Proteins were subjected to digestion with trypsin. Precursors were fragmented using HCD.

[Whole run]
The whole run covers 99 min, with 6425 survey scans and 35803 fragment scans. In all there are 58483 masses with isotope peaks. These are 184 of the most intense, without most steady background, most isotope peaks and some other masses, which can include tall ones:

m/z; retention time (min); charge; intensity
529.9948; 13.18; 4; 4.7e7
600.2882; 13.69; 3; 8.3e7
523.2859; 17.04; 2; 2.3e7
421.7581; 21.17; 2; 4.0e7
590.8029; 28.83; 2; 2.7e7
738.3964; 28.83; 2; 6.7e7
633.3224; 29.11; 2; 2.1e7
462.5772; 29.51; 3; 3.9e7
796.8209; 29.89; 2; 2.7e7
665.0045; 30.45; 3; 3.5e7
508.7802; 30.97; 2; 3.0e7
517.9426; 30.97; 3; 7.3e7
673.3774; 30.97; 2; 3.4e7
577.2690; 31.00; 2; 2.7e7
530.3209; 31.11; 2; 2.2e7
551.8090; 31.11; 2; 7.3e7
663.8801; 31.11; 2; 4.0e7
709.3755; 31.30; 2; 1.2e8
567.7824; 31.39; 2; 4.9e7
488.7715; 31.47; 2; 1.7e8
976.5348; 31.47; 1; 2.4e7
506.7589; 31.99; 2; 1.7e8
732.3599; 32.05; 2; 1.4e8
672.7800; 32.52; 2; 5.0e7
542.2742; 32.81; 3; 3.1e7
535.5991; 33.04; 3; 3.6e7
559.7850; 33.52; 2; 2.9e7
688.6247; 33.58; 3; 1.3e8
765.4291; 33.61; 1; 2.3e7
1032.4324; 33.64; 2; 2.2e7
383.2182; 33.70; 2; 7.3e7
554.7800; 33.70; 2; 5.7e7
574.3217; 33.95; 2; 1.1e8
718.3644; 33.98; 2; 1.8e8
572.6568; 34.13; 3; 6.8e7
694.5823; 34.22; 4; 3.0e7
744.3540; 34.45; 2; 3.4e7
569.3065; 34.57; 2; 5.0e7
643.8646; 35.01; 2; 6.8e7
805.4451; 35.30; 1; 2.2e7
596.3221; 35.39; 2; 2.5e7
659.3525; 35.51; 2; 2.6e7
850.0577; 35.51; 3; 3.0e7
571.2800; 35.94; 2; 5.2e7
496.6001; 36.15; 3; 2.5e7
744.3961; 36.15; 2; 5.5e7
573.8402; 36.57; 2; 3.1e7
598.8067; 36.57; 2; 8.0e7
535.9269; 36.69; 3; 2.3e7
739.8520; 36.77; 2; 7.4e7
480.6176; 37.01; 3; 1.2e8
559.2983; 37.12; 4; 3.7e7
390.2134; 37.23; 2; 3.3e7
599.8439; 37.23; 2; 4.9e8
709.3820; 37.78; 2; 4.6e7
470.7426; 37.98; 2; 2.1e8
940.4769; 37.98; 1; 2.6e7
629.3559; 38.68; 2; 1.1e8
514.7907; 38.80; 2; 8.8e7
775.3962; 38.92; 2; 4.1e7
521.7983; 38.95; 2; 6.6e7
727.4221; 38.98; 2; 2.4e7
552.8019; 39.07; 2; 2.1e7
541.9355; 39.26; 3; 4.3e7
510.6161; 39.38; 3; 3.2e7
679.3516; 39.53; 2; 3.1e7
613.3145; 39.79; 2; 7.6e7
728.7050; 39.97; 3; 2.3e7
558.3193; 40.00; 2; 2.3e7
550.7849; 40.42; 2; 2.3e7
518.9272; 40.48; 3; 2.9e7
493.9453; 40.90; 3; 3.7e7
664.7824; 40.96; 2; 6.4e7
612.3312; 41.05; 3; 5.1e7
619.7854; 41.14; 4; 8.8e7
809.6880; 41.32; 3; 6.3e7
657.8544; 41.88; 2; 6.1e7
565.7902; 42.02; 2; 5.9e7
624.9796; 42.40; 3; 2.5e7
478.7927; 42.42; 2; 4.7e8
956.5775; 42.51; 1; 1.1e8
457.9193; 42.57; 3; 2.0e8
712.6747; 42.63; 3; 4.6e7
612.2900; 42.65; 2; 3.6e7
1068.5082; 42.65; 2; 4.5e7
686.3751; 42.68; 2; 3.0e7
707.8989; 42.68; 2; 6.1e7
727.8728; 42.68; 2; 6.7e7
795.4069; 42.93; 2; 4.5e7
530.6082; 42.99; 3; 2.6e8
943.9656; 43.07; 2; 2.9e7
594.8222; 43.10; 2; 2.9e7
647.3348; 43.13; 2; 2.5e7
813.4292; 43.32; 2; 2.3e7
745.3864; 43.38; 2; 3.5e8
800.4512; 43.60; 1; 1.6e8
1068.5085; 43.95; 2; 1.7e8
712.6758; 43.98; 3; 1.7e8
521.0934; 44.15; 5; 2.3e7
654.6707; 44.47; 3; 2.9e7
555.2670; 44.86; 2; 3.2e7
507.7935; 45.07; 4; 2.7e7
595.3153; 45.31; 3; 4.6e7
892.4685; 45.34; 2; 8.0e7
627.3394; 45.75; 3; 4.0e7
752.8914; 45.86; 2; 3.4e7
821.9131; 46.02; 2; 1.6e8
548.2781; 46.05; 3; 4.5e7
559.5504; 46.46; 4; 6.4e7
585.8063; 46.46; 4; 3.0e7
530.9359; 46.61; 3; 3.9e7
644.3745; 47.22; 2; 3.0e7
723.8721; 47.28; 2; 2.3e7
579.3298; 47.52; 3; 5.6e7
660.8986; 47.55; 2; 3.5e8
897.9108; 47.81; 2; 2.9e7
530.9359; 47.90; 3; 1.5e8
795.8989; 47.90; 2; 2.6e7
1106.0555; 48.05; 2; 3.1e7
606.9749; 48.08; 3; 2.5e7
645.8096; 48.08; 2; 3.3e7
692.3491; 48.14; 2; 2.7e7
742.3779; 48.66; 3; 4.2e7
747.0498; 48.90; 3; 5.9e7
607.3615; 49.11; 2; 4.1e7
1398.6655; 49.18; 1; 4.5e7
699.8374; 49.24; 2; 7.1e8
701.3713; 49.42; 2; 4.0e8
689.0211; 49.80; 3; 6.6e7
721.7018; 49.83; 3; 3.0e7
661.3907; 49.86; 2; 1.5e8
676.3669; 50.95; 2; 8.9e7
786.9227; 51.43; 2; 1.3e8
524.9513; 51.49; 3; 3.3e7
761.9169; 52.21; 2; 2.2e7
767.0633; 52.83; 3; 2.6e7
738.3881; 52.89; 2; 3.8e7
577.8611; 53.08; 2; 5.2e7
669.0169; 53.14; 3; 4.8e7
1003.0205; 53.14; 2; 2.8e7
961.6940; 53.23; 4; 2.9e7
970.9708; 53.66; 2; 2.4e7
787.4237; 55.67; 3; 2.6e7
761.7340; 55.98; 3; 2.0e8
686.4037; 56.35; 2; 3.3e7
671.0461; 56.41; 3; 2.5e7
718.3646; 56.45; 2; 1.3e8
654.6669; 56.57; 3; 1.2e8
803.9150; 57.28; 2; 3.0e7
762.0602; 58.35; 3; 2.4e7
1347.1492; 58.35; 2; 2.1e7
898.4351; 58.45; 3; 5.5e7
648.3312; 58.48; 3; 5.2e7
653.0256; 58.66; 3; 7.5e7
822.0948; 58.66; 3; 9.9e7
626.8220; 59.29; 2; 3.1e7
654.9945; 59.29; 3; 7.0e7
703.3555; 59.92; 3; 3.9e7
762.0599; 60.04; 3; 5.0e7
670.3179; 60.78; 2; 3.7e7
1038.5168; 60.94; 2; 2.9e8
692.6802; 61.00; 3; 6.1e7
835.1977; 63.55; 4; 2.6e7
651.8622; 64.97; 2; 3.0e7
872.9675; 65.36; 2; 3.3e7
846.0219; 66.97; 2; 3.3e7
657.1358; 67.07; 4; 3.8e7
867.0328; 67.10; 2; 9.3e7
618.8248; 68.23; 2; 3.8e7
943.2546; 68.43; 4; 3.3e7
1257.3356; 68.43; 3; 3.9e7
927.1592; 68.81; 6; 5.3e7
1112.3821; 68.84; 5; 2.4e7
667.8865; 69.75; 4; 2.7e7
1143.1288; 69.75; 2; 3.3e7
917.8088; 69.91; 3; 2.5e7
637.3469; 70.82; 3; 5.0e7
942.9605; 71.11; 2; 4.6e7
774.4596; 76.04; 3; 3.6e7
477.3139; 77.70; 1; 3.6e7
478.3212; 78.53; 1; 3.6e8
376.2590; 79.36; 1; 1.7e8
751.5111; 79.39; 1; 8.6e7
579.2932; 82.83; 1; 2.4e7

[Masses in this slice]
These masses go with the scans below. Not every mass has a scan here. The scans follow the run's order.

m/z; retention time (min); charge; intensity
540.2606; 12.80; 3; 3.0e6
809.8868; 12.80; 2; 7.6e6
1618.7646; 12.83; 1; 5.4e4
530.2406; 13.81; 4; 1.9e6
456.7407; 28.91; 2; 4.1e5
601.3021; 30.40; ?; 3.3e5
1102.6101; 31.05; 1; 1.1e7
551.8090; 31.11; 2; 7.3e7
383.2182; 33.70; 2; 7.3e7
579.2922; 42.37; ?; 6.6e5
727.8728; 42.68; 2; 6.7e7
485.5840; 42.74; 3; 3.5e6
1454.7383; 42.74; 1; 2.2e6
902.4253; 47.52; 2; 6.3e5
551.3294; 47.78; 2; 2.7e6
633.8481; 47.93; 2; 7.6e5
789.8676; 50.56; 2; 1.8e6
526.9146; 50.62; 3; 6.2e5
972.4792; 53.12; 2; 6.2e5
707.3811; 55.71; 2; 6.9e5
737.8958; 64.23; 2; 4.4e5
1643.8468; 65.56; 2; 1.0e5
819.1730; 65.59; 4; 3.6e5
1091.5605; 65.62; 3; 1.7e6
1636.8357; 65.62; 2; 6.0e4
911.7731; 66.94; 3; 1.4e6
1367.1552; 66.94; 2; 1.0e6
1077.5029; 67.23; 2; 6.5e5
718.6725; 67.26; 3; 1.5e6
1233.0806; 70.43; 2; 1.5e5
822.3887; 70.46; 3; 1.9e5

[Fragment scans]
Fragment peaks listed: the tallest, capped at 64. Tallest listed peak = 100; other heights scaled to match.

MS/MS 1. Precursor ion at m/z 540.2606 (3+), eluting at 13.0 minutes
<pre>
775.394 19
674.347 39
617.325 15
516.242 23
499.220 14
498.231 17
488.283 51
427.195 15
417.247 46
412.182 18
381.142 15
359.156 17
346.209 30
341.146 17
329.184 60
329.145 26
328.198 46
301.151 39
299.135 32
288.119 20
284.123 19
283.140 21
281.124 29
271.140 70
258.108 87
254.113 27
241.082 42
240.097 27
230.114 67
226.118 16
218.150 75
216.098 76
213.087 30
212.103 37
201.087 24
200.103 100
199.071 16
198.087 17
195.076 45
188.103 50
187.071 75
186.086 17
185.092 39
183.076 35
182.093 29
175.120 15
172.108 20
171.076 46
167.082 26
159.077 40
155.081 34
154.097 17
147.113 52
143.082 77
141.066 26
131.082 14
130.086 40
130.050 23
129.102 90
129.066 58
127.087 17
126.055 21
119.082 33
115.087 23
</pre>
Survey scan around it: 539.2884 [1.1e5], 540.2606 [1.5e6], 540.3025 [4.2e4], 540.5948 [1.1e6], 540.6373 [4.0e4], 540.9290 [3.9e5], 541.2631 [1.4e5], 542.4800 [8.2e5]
Shortlist:
* NTTQAAQETGEAAQAK - firm, 99%
Peak labels:
  129.102 y1-H2O
  130.086 y1-NH3
  147.113 y1
  188.103 a2
  198.087 b2-H2O
  199.071 b2-NH3
  216.098 b2
  218.150 y2
  240.097 int. GEA-H2O
  258.108 int. GEA
  271.140 int. QAA
  283.140 int. TQA-H2O
  288.119 int. ETG
  299.135 b3-H2O
  301.151 int. TQA
  328.198 y3-H2O
  329.145 int. AQE
  329.184 y3-NH3
  341.146 int. QET-H2O
  346.209 y3
  359.156 int. QET
  417.247 y4
  427.195 b4-H2O
  488.283 y5
  498.231 b5-H2O
  499.220 b5-NH3
  516.242 b5
  617.325 y6
  674.347 y7
  775.394 y8

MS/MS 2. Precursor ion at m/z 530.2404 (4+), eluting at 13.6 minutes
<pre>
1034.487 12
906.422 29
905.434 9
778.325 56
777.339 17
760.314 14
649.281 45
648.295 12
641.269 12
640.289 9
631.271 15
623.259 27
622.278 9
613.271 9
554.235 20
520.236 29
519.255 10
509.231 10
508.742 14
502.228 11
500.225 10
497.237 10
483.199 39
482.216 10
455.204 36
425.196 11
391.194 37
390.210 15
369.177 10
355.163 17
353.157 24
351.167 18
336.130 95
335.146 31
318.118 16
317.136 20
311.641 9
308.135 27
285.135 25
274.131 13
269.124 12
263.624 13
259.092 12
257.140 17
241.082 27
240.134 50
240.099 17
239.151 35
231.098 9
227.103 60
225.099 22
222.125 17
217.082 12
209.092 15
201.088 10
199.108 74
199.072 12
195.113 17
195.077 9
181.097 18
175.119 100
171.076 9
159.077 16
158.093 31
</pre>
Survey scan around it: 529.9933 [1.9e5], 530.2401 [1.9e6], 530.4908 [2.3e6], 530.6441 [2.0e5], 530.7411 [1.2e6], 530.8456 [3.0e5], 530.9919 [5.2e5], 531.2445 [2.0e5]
Shortlist:
* QSHFASAEPEQKEEESQ(deam)R - good, 95%
Peak labels:
  158.093 y1-NH3
  159.077 int. AS
  175.119 y1
  199.072 b2-NH3
  199.108 int. EP-CO
  201.088 int. AE
  209.092 int. EP-H2O
  217.082 int. ES
  225.099 int. SH
  227.103 int. EP
  231.098 int. EE-CO
  241.082 int. EE-H2O
  257.140 int. HF-CO
  259.092 int. EE
  285.135 int. HF
  335.146 b3-H2O
  336.130 b3-NH3
  353.157 b3
  355.163 int. PEQ
  391.194 y3
  482.216 b4-H2O
  483.199 b4-NH3
  500.225 b4
  502.228 y4-H2O
  508.742 y8-H2O 2+
  509.231 y8-NH3 2+
  520.236 y4
  554.235 b5-NH3
  622.278 y10-NH3 2+
  631.271 y5-H2O
  640.289 b6-H2O
  641.269 b6-NH3
  649.281 y5
  760.314 y6-H2O
  778.325 y6
  906.422 y7
  1034.487 y8

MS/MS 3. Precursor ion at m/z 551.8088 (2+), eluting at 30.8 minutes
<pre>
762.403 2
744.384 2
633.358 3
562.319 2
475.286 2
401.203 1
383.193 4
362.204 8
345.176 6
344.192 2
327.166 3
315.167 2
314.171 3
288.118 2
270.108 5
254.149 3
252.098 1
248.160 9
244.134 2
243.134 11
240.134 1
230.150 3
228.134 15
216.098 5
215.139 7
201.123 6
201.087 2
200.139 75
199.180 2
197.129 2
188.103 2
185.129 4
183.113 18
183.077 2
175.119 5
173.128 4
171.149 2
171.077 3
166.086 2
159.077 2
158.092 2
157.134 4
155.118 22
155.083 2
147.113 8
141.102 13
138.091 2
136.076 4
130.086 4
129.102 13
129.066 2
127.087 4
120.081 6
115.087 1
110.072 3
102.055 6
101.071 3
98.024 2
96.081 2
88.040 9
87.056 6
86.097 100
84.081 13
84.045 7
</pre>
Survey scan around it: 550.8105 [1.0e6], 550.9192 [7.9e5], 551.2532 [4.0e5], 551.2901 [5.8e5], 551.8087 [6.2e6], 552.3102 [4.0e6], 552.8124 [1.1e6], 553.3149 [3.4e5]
Shortlist:
* NILEASLNTK - firm, 99%
Peak labels:
  84.045 immonium E-H2O
  84.081 immonium K-NH3
  86.097 immonium L/I
  87.056 a1
  102.055 immonium E
  129.102 y1-H2O
  130.086 y1-NH3
  147.113 y1
  159.077 int. AS
  173.128 int. SL-CO
  183.077 int. EA-H2O
  183.113 int. SL-H2O
  188.103 int. NT-CO
  200.139 a2
  201.087 int. EA
  201.123 int. SL
  215.139 int. LE-CO
  216.098 int. NT
  228.134 b2
  230.150 y2-H2O
  243.134 int. LE
  248.160 y2
  270.108 int. EAS-H2O
  288.118 int. EAS
  314.171 int. LEA
  315.167 int. SLN
  344.192 y3-H2O
  345.176 y3-NH3
  362.204 y3
  401.203 int. LEAS
  475.286 y4
  562.319 y5
  633.358 y6
  744.384 y7-H2O
  762.403 y7

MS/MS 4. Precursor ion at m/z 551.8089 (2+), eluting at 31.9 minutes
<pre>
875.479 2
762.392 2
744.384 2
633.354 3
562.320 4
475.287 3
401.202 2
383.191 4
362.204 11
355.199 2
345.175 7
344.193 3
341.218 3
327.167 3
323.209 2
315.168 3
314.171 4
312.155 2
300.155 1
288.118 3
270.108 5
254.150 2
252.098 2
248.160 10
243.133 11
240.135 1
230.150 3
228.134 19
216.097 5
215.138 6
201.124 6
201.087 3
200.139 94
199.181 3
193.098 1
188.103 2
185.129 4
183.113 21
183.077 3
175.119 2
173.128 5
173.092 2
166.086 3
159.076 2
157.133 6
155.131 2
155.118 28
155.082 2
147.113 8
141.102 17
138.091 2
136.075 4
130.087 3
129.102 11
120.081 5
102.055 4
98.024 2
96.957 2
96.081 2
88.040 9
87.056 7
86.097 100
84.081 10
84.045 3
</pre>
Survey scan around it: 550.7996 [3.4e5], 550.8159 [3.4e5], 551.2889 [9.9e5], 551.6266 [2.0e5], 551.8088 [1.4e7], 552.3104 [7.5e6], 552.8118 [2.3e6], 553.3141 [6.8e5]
Same precursor as scan 3. Shared peaks include scan 3's b2, y1, y2, y3, y4, y5, y6 and y7.
Shortlist:
* NILEASLNTK - firm, 99%
Peak labels:
  84.045 immonium E-H2O
  84.081 immonium K-NH3
  86.097 immonium L/I
  87.056 a1
  102.055 immonium E
  129.102 y1-H2O
  130.087 y1-NH3
  147.113 y1
  159.076 int. AS
  173.092 int. EA-CO
  173.128 int. SL-CO
  183.077 int. EA-H2O
  183.113 int. SL-H2O
  188.103 int. NT-CO
  200.139 a2
  201.087 int. EA
  201.124 int. SL
  215.138 int. LE-CO
  216.097 int. NT
  228.134 b2
  230.150 y2-H2O
  243.133 int. LE
  248.160 y2
  270.108 int. EAS-H2O
  288.118 int. EAS
  314.171 int. LEA
  315.168 int. SLN
  323.209 b3-H2O
  341.218 b3
  344.193 y3-H2O
  345.175 y3-NH3
  362.204 y3
  401.202 int. LEAS
  475.287 y4
  562.320 y5
  633.354 y6
  744.384 y7-H2O
  762.392 y7
  875.479 y8

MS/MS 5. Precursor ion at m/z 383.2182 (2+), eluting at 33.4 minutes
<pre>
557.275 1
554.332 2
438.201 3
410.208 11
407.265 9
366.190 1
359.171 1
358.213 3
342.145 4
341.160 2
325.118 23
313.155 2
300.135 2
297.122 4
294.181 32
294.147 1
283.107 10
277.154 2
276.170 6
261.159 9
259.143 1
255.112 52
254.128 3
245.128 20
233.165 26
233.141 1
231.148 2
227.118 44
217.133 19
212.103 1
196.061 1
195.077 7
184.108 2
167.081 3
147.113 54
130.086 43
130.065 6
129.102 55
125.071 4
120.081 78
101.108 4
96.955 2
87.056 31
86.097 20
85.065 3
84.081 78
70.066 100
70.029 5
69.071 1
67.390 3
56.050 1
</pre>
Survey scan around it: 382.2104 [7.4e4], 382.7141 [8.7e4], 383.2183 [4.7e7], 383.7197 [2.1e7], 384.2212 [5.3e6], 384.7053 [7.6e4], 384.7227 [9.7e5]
Shortlist: unknown

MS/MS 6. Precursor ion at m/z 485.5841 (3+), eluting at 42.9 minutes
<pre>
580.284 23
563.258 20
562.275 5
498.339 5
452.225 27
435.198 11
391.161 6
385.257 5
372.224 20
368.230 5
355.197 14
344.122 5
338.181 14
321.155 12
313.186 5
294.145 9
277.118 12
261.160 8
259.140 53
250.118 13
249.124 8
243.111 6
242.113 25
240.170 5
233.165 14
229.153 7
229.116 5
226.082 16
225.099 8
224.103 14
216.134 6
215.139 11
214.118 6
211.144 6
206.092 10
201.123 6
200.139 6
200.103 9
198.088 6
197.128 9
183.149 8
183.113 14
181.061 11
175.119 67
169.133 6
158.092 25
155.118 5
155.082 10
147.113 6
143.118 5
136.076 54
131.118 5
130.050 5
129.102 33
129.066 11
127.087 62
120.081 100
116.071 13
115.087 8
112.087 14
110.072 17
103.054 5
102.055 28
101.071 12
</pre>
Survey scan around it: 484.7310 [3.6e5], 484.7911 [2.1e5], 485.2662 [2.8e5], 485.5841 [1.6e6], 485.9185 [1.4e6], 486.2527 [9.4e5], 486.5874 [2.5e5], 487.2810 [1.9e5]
Shortlist:
* SK(carb)IFENLQNYR - good, 85%
Peak labels:
  101.071 immonium Q
  102.055 immonium E
  112.087 immonium R-NH3
  120.081 immonium F
  136.076 immonium Y
  158.092 y1-NH3
  175.119 y1
  233.165 int. IF-CO
  242.113 b2-NH3
  243.111 int. QN
  249.124 int. FE-CO
  259.140 b2
  261.160 int. IF
  277.118 int. FE
  321.155 y2-NH3
  338.181 y2
  355.197 b3-NH3
  372.224 b3
  391.161 int. FEN
  435.198 y3-NH3
  452.225 y3
  562.275 y4-H2O
  563.258 y4-NH3
  580.284 y4

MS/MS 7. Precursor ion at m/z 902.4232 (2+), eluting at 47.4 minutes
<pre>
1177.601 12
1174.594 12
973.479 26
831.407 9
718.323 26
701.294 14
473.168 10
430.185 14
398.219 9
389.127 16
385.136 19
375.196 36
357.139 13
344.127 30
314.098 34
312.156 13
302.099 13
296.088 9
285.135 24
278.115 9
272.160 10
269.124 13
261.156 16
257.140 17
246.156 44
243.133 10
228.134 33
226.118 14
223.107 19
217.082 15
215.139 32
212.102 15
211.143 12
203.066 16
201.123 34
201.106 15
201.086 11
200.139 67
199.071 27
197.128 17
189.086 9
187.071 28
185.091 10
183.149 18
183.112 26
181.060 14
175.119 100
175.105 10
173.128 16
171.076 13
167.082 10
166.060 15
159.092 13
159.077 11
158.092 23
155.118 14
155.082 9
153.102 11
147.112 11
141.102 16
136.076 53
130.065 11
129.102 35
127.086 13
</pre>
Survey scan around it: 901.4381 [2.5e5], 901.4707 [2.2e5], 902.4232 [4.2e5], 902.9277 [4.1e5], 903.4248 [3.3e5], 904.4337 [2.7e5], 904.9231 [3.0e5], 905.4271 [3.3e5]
Shortlist:
* ESDADITVAALPMDEAR - fair, 80%
Peak labels:
  158.092 y1-NH3
  175.119 y1
  189.086 a2
  199.071 b2-H2O
  217.082 b2
  246.156 y2
  272.160 int. TVA
  302.099 int. DAD
  314.098 b3-H2O
  344.127 int. PMD
  375.196 y3
  385.136 b4-H2O
  389.127 int. SDAD
  473.168 int. PMDE
  701.294 y6-NH3
  718.323 y6
  831.407 y7
  973.479 y9

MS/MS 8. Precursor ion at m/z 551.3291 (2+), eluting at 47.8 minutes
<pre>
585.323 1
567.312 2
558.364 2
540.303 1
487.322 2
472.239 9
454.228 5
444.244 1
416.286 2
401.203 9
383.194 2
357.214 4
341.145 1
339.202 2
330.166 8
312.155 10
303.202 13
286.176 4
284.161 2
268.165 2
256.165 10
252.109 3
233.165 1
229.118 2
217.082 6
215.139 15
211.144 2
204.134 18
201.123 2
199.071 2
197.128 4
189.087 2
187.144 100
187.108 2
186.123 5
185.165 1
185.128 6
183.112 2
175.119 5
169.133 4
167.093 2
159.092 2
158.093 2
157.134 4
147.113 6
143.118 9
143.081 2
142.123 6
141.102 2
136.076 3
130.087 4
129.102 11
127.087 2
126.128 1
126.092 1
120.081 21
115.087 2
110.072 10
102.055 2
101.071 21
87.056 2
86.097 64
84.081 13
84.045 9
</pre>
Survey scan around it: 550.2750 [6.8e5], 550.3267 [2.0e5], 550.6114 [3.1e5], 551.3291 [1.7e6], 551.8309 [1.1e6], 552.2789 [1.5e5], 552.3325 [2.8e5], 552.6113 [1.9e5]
Shortlist:
* TLDTLAAIVGK - firm, 99%
Peak labels:
  84.081 immonium K-NH3
  86.097 immonium L/I
  115.087 int. AA-CO
  129.102 y1-H2O
  130.087 y1-NH3
  143.081 int. AA
  147.113 y1
  157.134 int. LA-CO
  185.128 int. LA
  186.123 y2-H2O
  187.108 y2-NH3
  187.144 a2
  189.087 int. DT-CO
  197.128 b2-H2O
  199.071 int. DT-H2O
  201.123 int. LD-CO
  204.134 y2
  215.139 b2
  217.082 int. DT
  229.118 int. LD
  256.165 int. LAA
  286.176 y3-NH3
  303.202 y3
  312.155 b3-H2O
  330.166 b3
  357.214 int. TLAA
  401.203 int. DTLA
  416.286 y4
  487.322 y5
  558.364 y6

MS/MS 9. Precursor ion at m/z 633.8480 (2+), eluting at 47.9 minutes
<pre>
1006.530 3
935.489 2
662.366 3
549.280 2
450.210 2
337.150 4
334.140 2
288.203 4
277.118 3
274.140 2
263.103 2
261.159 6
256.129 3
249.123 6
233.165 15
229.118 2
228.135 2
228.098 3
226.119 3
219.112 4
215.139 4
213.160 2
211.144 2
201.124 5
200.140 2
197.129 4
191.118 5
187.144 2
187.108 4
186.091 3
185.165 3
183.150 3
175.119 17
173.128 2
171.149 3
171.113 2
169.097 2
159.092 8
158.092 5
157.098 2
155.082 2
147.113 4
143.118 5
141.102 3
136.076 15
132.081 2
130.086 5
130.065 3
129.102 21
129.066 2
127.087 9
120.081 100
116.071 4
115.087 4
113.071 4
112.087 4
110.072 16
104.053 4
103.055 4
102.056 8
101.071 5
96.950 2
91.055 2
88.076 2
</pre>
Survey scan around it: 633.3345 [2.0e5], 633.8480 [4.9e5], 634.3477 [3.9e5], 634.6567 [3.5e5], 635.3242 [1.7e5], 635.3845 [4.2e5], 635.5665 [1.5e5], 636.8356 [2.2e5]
Shortlist:
* LFASSVLVSGMR - firm, 99%
Peak labels:
  104.053 immonium M
  112.087 immonium R-NH3
  120.081 immonium F
  158.092 y1-NH3
  169.097 int. SV-H2O
  175.119 y1
  185.165 int. VL-CO
  187.108 int. SV
  191.118 int. FA-CO
  213.160 int. VL
  219.112 int. FA
  233.165 a2
  256.129 int. SSV-H2O
  261.159 b2
  274.140 int. SSV
  450.210 y4
  549.280 y5
  662.366 y6
  935.489 y9
  1006.530 y10

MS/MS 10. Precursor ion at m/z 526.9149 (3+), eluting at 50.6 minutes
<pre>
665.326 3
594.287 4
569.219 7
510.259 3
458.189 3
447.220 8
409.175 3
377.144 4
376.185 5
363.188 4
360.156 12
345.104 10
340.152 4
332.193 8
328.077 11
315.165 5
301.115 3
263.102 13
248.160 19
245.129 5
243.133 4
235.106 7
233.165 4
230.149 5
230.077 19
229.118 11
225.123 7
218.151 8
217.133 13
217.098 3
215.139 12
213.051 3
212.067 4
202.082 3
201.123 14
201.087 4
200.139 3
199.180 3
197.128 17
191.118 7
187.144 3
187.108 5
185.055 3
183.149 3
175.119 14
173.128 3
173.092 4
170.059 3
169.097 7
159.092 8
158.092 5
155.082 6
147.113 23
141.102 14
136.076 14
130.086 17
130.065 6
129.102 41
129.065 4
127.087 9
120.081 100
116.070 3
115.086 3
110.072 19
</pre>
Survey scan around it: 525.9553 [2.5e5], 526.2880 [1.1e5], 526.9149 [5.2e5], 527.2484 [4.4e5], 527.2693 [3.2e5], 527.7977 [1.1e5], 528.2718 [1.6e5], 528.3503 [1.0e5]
Shortlist:
* ELDNDVVEAFDNAK - firm, 99%
Peak labels:
  120.081 immonium F
  129.102 y1-H2O
  130.086 y1-NH3
  147.113 y1
  200.139 y2-H2O
  201.123 y2-NH3
  215.139 a2
  218.151 y2
  225.123 b2-H2O
  243.133 b2
  301.115 int. DNA
  315.165 y3-NH3
  332.193 y3
  340.152 b3-H2O
  345.104 int. DND
  377.144 int. FDN
  447.220 y4
  458.189 int. LDND
  569.219 b5-H2O
  594.287 y5
  665.326 y6

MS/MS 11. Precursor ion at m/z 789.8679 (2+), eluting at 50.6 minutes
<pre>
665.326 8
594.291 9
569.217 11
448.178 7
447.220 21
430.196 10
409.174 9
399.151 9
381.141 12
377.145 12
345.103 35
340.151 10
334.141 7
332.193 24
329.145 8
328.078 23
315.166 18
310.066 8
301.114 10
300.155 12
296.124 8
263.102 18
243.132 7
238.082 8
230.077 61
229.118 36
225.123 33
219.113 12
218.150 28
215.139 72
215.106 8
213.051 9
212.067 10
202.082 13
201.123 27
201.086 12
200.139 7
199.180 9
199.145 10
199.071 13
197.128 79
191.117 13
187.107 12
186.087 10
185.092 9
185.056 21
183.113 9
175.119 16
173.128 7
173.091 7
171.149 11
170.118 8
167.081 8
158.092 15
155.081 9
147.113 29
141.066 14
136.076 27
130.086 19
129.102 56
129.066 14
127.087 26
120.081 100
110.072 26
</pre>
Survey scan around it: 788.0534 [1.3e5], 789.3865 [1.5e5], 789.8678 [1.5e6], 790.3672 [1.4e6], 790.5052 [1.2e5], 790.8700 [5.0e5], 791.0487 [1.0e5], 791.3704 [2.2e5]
The same neutral mass as scan 10, in a different charge state and at about the same time. Recurring here: that scan's b2, y1, y2, y3, y4, y5 and y6.
Shortlist:
* ELDNDVVEAFDNAK - firm, 99%
Peak labels:
  120.081 immonium F
  129.102 y1-H2O
  130.086 y1-NH3
  147.113 y1
  200.139 y2-H2O
  201.123 y2-NH3
  215.139 a2
  218.150 y2
  225.123 b2-H2O
  243.132 b2
  300.155 int. VEA
  301.114 int. DNA
  315.166 y3-NH3
  329.145 int. NDV
  332.193 y3
  334.141 int. AFD
  340.151 b3-H2O
  345.103 int. DND
  377.145 int. FDN
  430.196 y4-NH3
  447.220 y4
  569.217 b5-H2O
  594.291 y5
  665.326 y6

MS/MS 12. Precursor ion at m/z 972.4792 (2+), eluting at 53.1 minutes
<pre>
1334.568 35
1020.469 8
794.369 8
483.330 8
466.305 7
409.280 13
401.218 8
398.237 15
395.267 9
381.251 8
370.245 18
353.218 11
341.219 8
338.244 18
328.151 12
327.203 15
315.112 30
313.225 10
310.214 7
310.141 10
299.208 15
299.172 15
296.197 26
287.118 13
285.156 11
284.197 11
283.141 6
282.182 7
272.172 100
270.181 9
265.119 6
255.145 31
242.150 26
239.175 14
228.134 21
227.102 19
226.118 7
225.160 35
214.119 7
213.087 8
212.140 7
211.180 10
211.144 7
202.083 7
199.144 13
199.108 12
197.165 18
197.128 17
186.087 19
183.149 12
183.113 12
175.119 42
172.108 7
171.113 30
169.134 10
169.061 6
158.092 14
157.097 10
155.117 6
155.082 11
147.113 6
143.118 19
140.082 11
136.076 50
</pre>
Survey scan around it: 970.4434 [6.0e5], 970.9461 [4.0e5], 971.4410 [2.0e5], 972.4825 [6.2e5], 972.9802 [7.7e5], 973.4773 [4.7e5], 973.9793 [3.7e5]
Shortlist:
* GVLGLAVPGC(cam)PETYEEPR - firm, 98%
Peak labels:
  136.076 immonium Y
  157.097 b2
  158.092 y1-NH3
  175.119 y1
  242.150 int. GLA
  255.145 y2-NH3
  270.181 b3
  272.172 y2
  284.197 int. LGL
  299.208 a4
  310.141 int. PET-H2O
  315.112 int. PGC(cam)
  327.203 b4
  328.151 int. PET
  341.219 int. GLAV
  381.251 int. LAVP
  401.218 y3
  794.369 y6
  1020.469 y8
  1334.568 y11

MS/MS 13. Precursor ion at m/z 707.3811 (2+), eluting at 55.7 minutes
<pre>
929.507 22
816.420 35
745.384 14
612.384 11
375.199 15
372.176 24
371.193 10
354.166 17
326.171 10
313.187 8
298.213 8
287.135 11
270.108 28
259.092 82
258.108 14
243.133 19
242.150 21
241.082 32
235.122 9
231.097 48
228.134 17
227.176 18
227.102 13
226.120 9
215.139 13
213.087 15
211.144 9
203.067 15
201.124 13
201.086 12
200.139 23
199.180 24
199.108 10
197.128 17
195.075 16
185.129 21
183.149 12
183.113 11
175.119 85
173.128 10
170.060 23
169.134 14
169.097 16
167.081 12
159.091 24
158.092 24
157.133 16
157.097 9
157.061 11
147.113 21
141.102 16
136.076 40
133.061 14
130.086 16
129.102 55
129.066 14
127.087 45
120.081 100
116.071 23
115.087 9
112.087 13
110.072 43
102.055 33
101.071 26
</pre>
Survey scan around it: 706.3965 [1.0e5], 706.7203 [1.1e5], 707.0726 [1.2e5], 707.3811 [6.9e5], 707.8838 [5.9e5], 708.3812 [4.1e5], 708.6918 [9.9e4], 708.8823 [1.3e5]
Shortlist:
* EELLIALQEAER - firm, 99%
Peak labels:
  101.071 immonium Q
  102.055 a1
  112.087 immonium R-NH3
  158.092 y1-NH3
  175.119 y1
  231.097 a2
  241.082 b2-H2O
  259.092 b2
  287.135 y2-NH3
  298.213 int. LIA
  313.187 int. ALQ
  354.166 b3-H2O
  371.193 int. LQE
  372.176 b3
  375.199 y3
  745.384 y6
  816.420 y7
  929.507 y8

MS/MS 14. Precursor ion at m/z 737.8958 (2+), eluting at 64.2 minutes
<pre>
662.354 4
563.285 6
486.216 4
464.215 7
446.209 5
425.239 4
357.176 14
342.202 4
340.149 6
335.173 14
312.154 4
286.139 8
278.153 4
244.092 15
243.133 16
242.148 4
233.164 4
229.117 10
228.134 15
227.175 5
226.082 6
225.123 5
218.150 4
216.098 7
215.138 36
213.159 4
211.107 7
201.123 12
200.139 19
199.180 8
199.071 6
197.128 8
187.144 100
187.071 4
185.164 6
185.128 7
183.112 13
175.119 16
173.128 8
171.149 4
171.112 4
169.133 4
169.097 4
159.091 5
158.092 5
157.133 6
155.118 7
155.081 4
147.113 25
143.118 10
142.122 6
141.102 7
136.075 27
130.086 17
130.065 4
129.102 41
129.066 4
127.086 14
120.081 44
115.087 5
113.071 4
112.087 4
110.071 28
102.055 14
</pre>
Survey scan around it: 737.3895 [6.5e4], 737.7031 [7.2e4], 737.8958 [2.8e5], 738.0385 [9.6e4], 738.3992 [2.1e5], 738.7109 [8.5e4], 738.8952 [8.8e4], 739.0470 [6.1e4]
Shortlist:
* TLLNELEVVEGMK - firm, 99%
Peak labels:
  102.055 immonium E
  129.102 y1-H2O
  130.086 y1-NH3
  147.113 y1
  187.144 a2
  197.128 b2-H2O
  215.138 b2
  278.153 y2
  286.139 int. VEG
  335.173 y3
  342.202 int. LEV
  357.176 int. LNE
  425.239 b4-NH3
  446.209 y4-H2O
  464.215 y4
  486.216 int. NELE
  563.285 y5
  662.354 y6

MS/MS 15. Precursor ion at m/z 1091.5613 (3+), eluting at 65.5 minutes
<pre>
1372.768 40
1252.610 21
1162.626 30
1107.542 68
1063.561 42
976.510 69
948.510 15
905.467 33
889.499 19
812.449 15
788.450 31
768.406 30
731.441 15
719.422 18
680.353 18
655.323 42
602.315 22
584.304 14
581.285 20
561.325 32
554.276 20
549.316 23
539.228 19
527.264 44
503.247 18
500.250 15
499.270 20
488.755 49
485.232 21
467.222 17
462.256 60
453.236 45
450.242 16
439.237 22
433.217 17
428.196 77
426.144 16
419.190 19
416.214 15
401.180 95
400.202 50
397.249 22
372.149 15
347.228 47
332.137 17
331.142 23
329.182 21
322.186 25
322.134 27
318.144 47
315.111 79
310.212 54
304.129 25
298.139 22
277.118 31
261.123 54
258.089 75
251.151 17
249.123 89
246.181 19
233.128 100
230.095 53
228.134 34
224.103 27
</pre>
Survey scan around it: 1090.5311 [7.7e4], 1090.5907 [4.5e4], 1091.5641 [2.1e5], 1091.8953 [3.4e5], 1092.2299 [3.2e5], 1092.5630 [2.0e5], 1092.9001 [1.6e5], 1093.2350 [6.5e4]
Shortlist:
* FEPC(cam)GLVQLHAMPYGTVPIVSSTGGLVDTVK - good, 90%
Peak labels:
  228.134 int. GGL
  246.181 y2
  249.123 a2
  277.118 b2
  310.212 int. VPI
  315.111 int. PC(cam)G
  318.144 int. PYG
  322.186 int. LHA
  329.182 int. TGGL
  331.142 int. C(cam)GL
  347.228 y3
  419.190 int. PYGT
  428.196 int. PC(cam)GL
  450.242 int. QLHA
  462.256 y4
  527.264 int. PC(cam)GLV
  561.325 y5
  655.323 int. PC(cam)GLVQ
  788.450 y8
  889.499 y9
  1063.561 y11
  1162.626 y12
  1252.610 b11
  1372.768 y14

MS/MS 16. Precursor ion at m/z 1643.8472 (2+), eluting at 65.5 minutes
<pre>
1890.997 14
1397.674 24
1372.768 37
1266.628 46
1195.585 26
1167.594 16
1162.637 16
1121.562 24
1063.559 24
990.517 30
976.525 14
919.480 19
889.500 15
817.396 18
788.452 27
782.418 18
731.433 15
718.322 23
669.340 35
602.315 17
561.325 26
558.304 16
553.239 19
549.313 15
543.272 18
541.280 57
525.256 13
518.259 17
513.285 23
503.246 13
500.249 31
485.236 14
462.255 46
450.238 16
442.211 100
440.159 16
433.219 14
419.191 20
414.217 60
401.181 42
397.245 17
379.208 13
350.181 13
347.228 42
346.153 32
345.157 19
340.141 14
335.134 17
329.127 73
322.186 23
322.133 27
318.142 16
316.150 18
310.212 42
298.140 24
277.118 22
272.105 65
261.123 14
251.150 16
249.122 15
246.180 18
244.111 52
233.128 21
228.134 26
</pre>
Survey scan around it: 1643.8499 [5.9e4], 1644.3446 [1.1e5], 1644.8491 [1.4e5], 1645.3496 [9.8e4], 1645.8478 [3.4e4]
Relative to scan 15, the neutral mass is about 14.02 Da heavier. Recurring here: that scan's y3, y4, y5, y8, y9, y11, y12 and y14. Moved by the same mass: scan 15's b11 to 1266.628.
Shortlist:
* FEPC(pam)GLVQLHAMPYGTVPIVSSTGGLVDTVK - fair, 70%
Peak labels:
  228.134 int. GGL
  246.180 y2
  249.122 a2
  277.118 b2
  298.140 int. VDT-H2O
  310.212 int. VPI
  316.150 int. VDT
  318.142 int. PYG
  322.186 int. LHA
  329.127 int. PC(pam)G
  340.141 int. HAM
  345.157 int. C(pam)GL
  347.228 y3
  379.208 int. QLH
  397.245 int. PIVS
  419.191 int. PYGT
  442.211 int. PC(pam)GL
  462.255 y4
  518.259 int. PYGTV
  541.280 int. PC(pam)GLV
  561.325 y5
  669.340 int. PC(pam)GLVQ
  718.322 b6
  731.433 y7
  788.452 y8
  817.396 b7
  889.500 y9
  976.525 y10
  1063.559 y11
  1162.637 y12
  1167.594 a10
  1195.585 b10
  1266.628 b11
  1372.768 y14
  1397.674 b12

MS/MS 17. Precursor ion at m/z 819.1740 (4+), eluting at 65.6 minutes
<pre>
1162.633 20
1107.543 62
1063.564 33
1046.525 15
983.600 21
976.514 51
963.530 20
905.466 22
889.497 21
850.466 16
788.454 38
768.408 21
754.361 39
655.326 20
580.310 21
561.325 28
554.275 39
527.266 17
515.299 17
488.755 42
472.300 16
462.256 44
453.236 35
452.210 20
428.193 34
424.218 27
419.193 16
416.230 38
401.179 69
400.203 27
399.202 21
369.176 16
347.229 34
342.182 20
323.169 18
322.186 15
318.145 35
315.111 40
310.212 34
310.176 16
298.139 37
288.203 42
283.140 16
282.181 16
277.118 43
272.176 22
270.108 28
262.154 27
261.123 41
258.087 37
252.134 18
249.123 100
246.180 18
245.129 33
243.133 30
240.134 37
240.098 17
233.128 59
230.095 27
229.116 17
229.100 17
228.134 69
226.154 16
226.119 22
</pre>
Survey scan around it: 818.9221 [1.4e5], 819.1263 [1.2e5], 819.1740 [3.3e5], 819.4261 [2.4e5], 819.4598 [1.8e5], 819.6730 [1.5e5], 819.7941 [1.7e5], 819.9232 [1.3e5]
Shortlist:
* FEPC(cam)GLVQLHAMPYGTVPIVSSTGGLVDTVK selected as M+1 - good, 90%
Peak labels:
  228.134 int. GGL
  246.180 y2
  249.123 a2
  277.118 b2
  310.212 int. VPI
  315.111 int. PC(cam)G
  318.145 int. PYG
  322.186 int. LHA
  347.229 y3
  419.193 int. PYGT
  428.193 int. PC(cam)GL
  462.256 y4
  527.266 int. PC(cam)GLV
  561.325 y5
  655.326 int. PC(cam)GLVQ
  788.454 y8
  889.497 y9
  1063.564 y11
  1162.633 y12

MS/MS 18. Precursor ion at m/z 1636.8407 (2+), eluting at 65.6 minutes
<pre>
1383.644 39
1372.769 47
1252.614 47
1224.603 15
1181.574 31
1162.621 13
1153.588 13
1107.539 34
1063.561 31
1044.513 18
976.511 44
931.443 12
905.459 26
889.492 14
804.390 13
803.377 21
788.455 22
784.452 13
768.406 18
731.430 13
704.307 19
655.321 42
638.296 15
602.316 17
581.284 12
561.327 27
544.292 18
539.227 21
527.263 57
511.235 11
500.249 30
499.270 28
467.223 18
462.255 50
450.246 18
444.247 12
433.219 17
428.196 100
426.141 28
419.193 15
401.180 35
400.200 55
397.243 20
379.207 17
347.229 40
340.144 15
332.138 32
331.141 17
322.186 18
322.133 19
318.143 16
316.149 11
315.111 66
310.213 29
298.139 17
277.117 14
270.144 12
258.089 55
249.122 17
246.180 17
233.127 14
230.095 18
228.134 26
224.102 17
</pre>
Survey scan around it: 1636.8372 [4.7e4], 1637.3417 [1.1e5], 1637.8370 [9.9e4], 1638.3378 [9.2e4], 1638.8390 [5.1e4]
The same neutral mass as scan 15, in a different charge state and at about the same time. The peaks in common include that scan's y3, y4, y5, y8, y9, y11, y12 and y14.
Shortlist:
* FEPC(cam)GLVQLHAMPYGTVPIVSSTGGLVDTVK - firm, 99%
Peak labels:
  228.134 int. GGL
  246.180 y2
  249.122 a2
  277.117 b2
  298.139 int. VDT-H2O
  310.213 int. VPI
  315.111 int. PC(cam)G
  316.149 int. VDT
  318.143 int. PYG
  322.186 int. LHA
  331.141 int. C(cam)GL
  340.144 int. HAM
  347.229 y3
  379.207 int. QLH
  397.243 int. PIVS
  419.193 int. PYGT
  428.196 int. PC(cam)GL
  444.247 y4-H2O
  450.246 int. QLHA
  462.255 y4
  527.263 int. PC(cam)GLV
  544.292 y5-NH3
  561.327 y5
  655.321 int. PC(cam)GLVQ
  704.307 b6
  731.430 y7
  788.455 y8
  803.377 b7
  889.492 y9
  931.443 b8
  1044.513 b9
  1063.561 y11
  1153.588 a10
  1162.621 y12
  1181.574 b10
  1252.614 b11
  1372.769 y14
  1383.644 b12

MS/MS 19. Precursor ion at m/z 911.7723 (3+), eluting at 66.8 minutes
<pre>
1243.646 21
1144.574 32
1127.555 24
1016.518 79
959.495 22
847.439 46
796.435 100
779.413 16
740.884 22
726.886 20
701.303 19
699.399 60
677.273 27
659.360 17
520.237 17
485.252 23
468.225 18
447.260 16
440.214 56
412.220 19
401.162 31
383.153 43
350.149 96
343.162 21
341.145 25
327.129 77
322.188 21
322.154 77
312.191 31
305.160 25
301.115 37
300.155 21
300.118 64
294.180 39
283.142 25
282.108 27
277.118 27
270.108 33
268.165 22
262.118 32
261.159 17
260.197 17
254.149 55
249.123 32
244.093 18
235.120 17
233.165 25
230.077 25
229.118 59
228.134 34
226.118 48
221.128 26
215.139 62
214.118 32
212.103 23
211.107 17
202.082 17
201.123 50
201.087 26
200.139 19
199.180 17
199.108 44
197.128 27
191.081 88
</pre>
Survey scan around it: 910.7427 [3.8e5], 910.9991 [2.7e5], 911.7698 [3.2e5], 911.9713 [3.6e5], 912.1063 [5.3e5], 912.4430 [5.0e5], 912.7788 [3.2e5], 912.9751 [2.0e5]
Shortlist:
* LDATANDIPSDTFEVQGYPTLYFR - good, 90%
Peak labels:
  201.123 a2
  211.107 b2-H2O
  229.118 b2
  282.108 int. PSD-H2O
  294.180 int. PTL-H2O
  300.118 int. PSD
  300.155 b3
  301.115 int. AND
  305.160 y2-NH3
  312.191 int. PTL
  322.188 y2
  343.162 int. NDI
  440.214 int. NDIP
  468.225 y3-NH3
  485.252 y3
  677.273 int. PSDTFE
  701.303 b7
  779.413 y6-NH3
  796.435 y6
  959.495 y7
  1016.518 y8
  1127.555 y9-NH3
  1144.574 y9
  1243.646 y10

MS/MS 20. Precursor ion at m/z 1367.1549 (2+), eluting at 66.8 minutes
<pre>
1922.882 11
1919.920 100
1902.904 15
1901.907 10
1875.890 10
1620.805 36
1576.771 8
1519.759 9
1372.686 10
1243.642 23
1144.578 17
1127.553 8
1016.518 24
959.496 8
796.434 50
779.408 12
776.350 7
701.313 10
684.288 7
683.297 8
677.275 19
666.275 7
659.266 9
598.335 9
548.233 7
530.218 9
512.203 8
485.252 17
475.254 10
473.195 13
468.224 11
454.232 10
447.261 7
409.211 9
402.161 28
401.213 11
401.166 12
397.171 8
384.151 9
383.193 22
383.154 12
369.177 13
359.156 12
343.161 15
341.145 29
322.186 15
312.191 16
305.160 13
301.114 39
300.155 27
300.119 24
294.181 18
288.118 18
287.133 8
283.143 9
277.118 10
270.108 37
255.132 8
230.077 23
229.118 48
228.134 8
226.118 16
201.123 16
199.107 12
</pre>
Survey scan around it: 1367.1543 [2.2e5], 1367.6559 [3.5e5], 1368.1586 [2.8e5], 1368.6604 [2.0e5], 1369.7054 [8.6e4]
The same neutral mass as scan 19, at another charge and at about the same time. Recurring here: scan 19's b7, y2, y3, y6, y7, y8, y9 and y10.
Shortlist:
* LDATANDIPSDTFEVQGYPTLYFR - firm, 99%
Peak labels:
  199.107 int. PT
  201.123 a2
  228.134 int. VQ
  229.118 b2
  230.077 int. ND
  270.108 int. DAT-H2O
  277.118 int. FE
  287.133 int. TAN
  288.118 int. DAT
  294.181 int. PTL-H2O
  300.119 int. PSD
  300.155 b3
  301.114 int. AND
  305.160 y2-NH3
  312.191 int. PTL
  322.186 y2
  343.161 int. NDI
  359.156 int. DATA
  383.193 b4-H2O
  401.166 int. PSDT
  402.161 int. TAND
  454.232 b5-H2O
  468.224 y3-NH3
  475.254 int. YPTL
  485.252 y3
  548.233 int. PSDTF
  598.335 y4
  677.275 int. PSDTFE
  683.297 b7-H2O
  684.288 b7-NH3
  701.313 b7
  779.408 y6-NH3
  796.434 y6
  959.496 y7
  1016.518 y8
  1127.553 y9-NH3
  1144.578 y9
  1243.642 y10
  1372.686 y11
  1519.759 y12
  1620.805 y13
  1901.907 y16-H2O
  1902.904 y16-NH3
  1919.920 y16

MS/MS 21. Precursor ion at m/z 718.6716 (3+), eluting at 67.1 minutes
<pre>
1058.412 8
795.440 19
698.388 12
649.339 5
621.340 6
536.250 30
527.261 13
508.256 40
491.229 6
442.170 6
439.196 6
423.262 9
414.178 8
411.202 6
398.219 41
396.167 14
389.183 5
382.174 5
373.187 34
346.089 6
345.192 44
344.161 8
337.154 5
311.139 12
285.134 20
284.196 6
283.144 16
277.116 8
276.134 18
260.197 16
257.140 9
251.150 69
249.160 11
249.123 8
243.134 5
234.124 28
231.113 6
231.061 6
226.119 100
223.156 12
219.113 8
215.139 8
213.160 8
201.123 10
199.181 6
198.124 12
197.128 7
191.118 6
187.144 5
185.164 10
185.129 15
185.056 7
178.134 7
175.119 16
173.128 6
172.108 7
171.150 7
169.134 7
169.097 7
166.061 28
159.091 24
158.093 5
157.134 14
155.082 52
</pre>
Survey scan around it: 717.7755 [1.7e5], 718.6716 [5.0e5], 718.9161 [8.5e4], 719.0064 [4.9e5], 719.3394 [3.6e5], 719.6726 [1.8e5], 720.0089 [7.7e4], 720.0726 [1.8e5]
Shortlist:
* IHFEWDDDMGIPGAFYIK - good, 90%
Peak labels:
  159.091 immonium W
  223.156 a2
  226.119 int. PGA
  251.150 b2
  260.197 y2
  276.134 int. GAF
  346.089 int. DDD
  373.187 int. PGAF
  382.174 int. AFY
  396.167 int. HFE-H2O
  398.219 b3
  414.178 int. HFE
  423.262 y3
  439.196 int. GAFY
  527.261 b4
  536.250 int. PGAFY
  649.339 int. PGAFYI
  698.388 y6
  795.440 y7
  1058.412 b8

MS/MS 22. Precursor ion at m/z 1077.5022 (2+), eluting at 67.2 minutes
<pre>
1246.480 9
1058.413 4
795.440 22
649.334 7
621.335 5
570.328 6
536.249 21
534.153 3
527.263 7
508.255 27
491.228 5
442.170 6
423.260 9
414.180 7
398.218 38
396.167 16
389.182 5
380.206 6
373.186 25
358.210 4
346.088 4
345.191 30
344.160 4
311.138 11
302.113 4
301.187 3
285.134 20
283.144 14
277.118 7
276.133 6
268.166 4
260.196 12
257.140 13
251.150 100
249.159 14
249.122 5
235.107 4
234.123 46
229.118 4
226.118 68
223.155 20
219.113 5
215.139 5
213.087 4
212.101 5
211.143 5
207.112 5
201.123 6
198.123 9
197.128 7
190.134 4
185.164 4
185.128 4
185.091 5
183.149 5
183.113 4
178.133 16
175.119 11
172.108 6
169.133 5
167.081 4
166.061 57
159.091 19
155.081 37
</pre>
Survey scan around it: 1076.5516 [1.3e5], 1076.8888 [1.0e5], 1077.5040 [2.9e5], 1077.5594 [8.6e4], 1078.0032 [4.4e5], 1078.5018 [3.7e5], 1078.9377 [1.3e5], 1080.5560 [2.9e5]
The same neutral mass as scan 21, at another charge and at about the same time. Recurring here: that scan's b2, b3, b4, b8, y2, y3 and y7.
Shortlist:
* IHFEWDDDMGIPGAFYIK - firm, 99%
Peak labels:
  159.091 immonium W
  223.155 a2
  226.118 int. PGA
  251.150 b2
  260.196 y2
  268.166 int. GIP
  276.133 int. GAF
  346.088 int. DDD
  373.186 int. PGAF
  380.206 b3-H2O
  396.167 int. HFE-H2O
  398.218 b3
  414.180 int. HFE
  423.260 y3
  527.263 b4
  536.249 int. PGAFY
  570.328 y4
  649.334 int. PGAFYI
  795.440 y7
  1058.413 b8
  1246.480 b10

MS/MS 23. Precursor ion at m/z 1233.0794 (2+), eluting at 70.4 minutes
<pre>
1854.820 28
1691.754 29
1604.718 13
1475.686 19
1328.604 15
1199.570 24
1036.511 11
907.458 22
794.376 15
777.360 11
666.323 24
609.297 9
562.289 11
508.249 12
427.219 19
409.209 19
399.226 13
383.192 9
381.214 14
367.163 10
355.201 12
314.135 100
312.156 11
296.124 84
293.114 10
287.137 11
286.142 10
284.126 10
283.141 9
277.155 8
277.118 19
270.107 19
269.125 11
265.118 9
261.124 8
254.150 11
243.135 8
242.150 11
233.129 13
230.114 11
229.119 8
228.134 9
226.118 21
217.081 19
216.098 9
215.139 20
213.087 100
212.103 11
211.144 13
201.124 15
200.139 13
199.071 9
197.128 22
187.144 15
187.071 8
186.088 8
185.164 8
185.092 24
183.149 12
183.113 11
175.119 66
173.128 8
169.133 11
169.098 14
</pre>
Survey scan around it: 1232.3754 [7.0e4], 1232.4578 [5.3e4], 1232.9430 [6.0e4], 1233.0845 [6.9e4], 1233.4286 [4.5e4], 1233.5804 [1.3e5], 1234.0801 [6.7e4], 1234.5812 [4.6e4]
Shortlist:
* LAPDTLYSEFEYELQGTGFER - firm, 99%
Peak labels:
  175.119 y1
  216.098 int. GTG
  284.126 int. APD
  287.137 y2-NH3
  296.124 int. PDT-H2O
  314.135 int. PDT
  427.219 int. PDTL
  508.249 y4
  609.297 y5
  666.323 y6
  777.360 y7-NH3
  794.376 y7
  907.458 y8
  1036.511 y9
  1199.570 y10
  1328.604 y11
  1475.686 y12
  1604.718 y13
  1691.754 y14
  1854.820 y15

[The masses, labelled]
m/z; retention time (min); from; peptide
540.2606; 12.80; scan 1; NTTQAAQETGEAAQAK
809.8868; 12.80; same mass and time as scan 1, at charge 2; NTTQAAQETGEAAQAK
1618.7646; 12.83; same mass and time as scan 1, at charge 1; NTTQAAQETGEAAQAK
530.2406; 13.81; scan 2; QSHFASAEPEQKEEESQ(deam)R
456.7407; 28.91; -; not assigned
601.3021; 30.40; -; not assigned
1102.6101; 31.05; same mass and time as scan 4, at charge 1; NILEASLNTK
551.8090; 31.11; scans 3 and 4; NILEASLNTK
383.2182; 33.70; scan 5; not assigned
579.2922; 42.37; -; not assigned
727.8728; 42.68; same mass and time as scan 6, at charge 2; SK(carb)IFENLQNYR
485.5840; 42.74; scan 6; SK(carb)IFENLQNYR
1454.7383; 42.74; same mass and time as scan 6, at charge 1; SK(carb)IFENLQNYR
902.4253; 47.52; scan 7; ESDADITVAALPMDEAR (uncertain)
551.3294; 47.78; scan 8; TLDTLAAIVGK
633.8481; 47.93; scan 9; LFASSVLVSGMR
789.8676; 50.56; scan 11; ELDNDVVEAFDNAK
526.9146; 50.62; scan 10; ELDNDVVEAFDNAK
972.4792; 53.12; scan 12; GVLGLAVPGC(cam)PETYEEPR
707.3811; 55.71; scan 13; EELLIALQEAER
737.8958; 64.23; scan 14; TLLNELEVVEGMK
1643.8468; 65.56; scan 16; FEPC(pam)GLVQLHAMPYGTVPIVSSTGGLVDTVK (uncertain)
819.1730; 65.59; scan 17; FEPC(cam)GLVQLHAMPYGTVPIVSSTGGLVDTVK selected as M+1
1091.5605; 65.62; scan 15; FEPC(cam)GLVQLHAMPYGTVPIVSSTGGLVDTVK
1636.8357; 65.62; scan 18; FEPC(cam)GLVQLHAMPYGTVPIVSSTGGLVDTVK
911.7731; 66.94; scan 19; LDATANDIPSDTFEVQGYPTLYFR
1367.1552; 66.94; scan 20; LDATANDIPSDTFEVQGYPTLYFR
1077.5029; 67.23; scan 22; IHFEWDDDMGIPGAFYIK
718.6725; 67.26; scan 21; IHFEWDDDMGIPGAFYIK
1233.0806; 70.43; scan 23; LAPDTLYSEFEYELQGTGFER
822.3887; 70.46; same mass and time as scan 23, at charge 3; LAPDTLYSEFEYELQGTGFER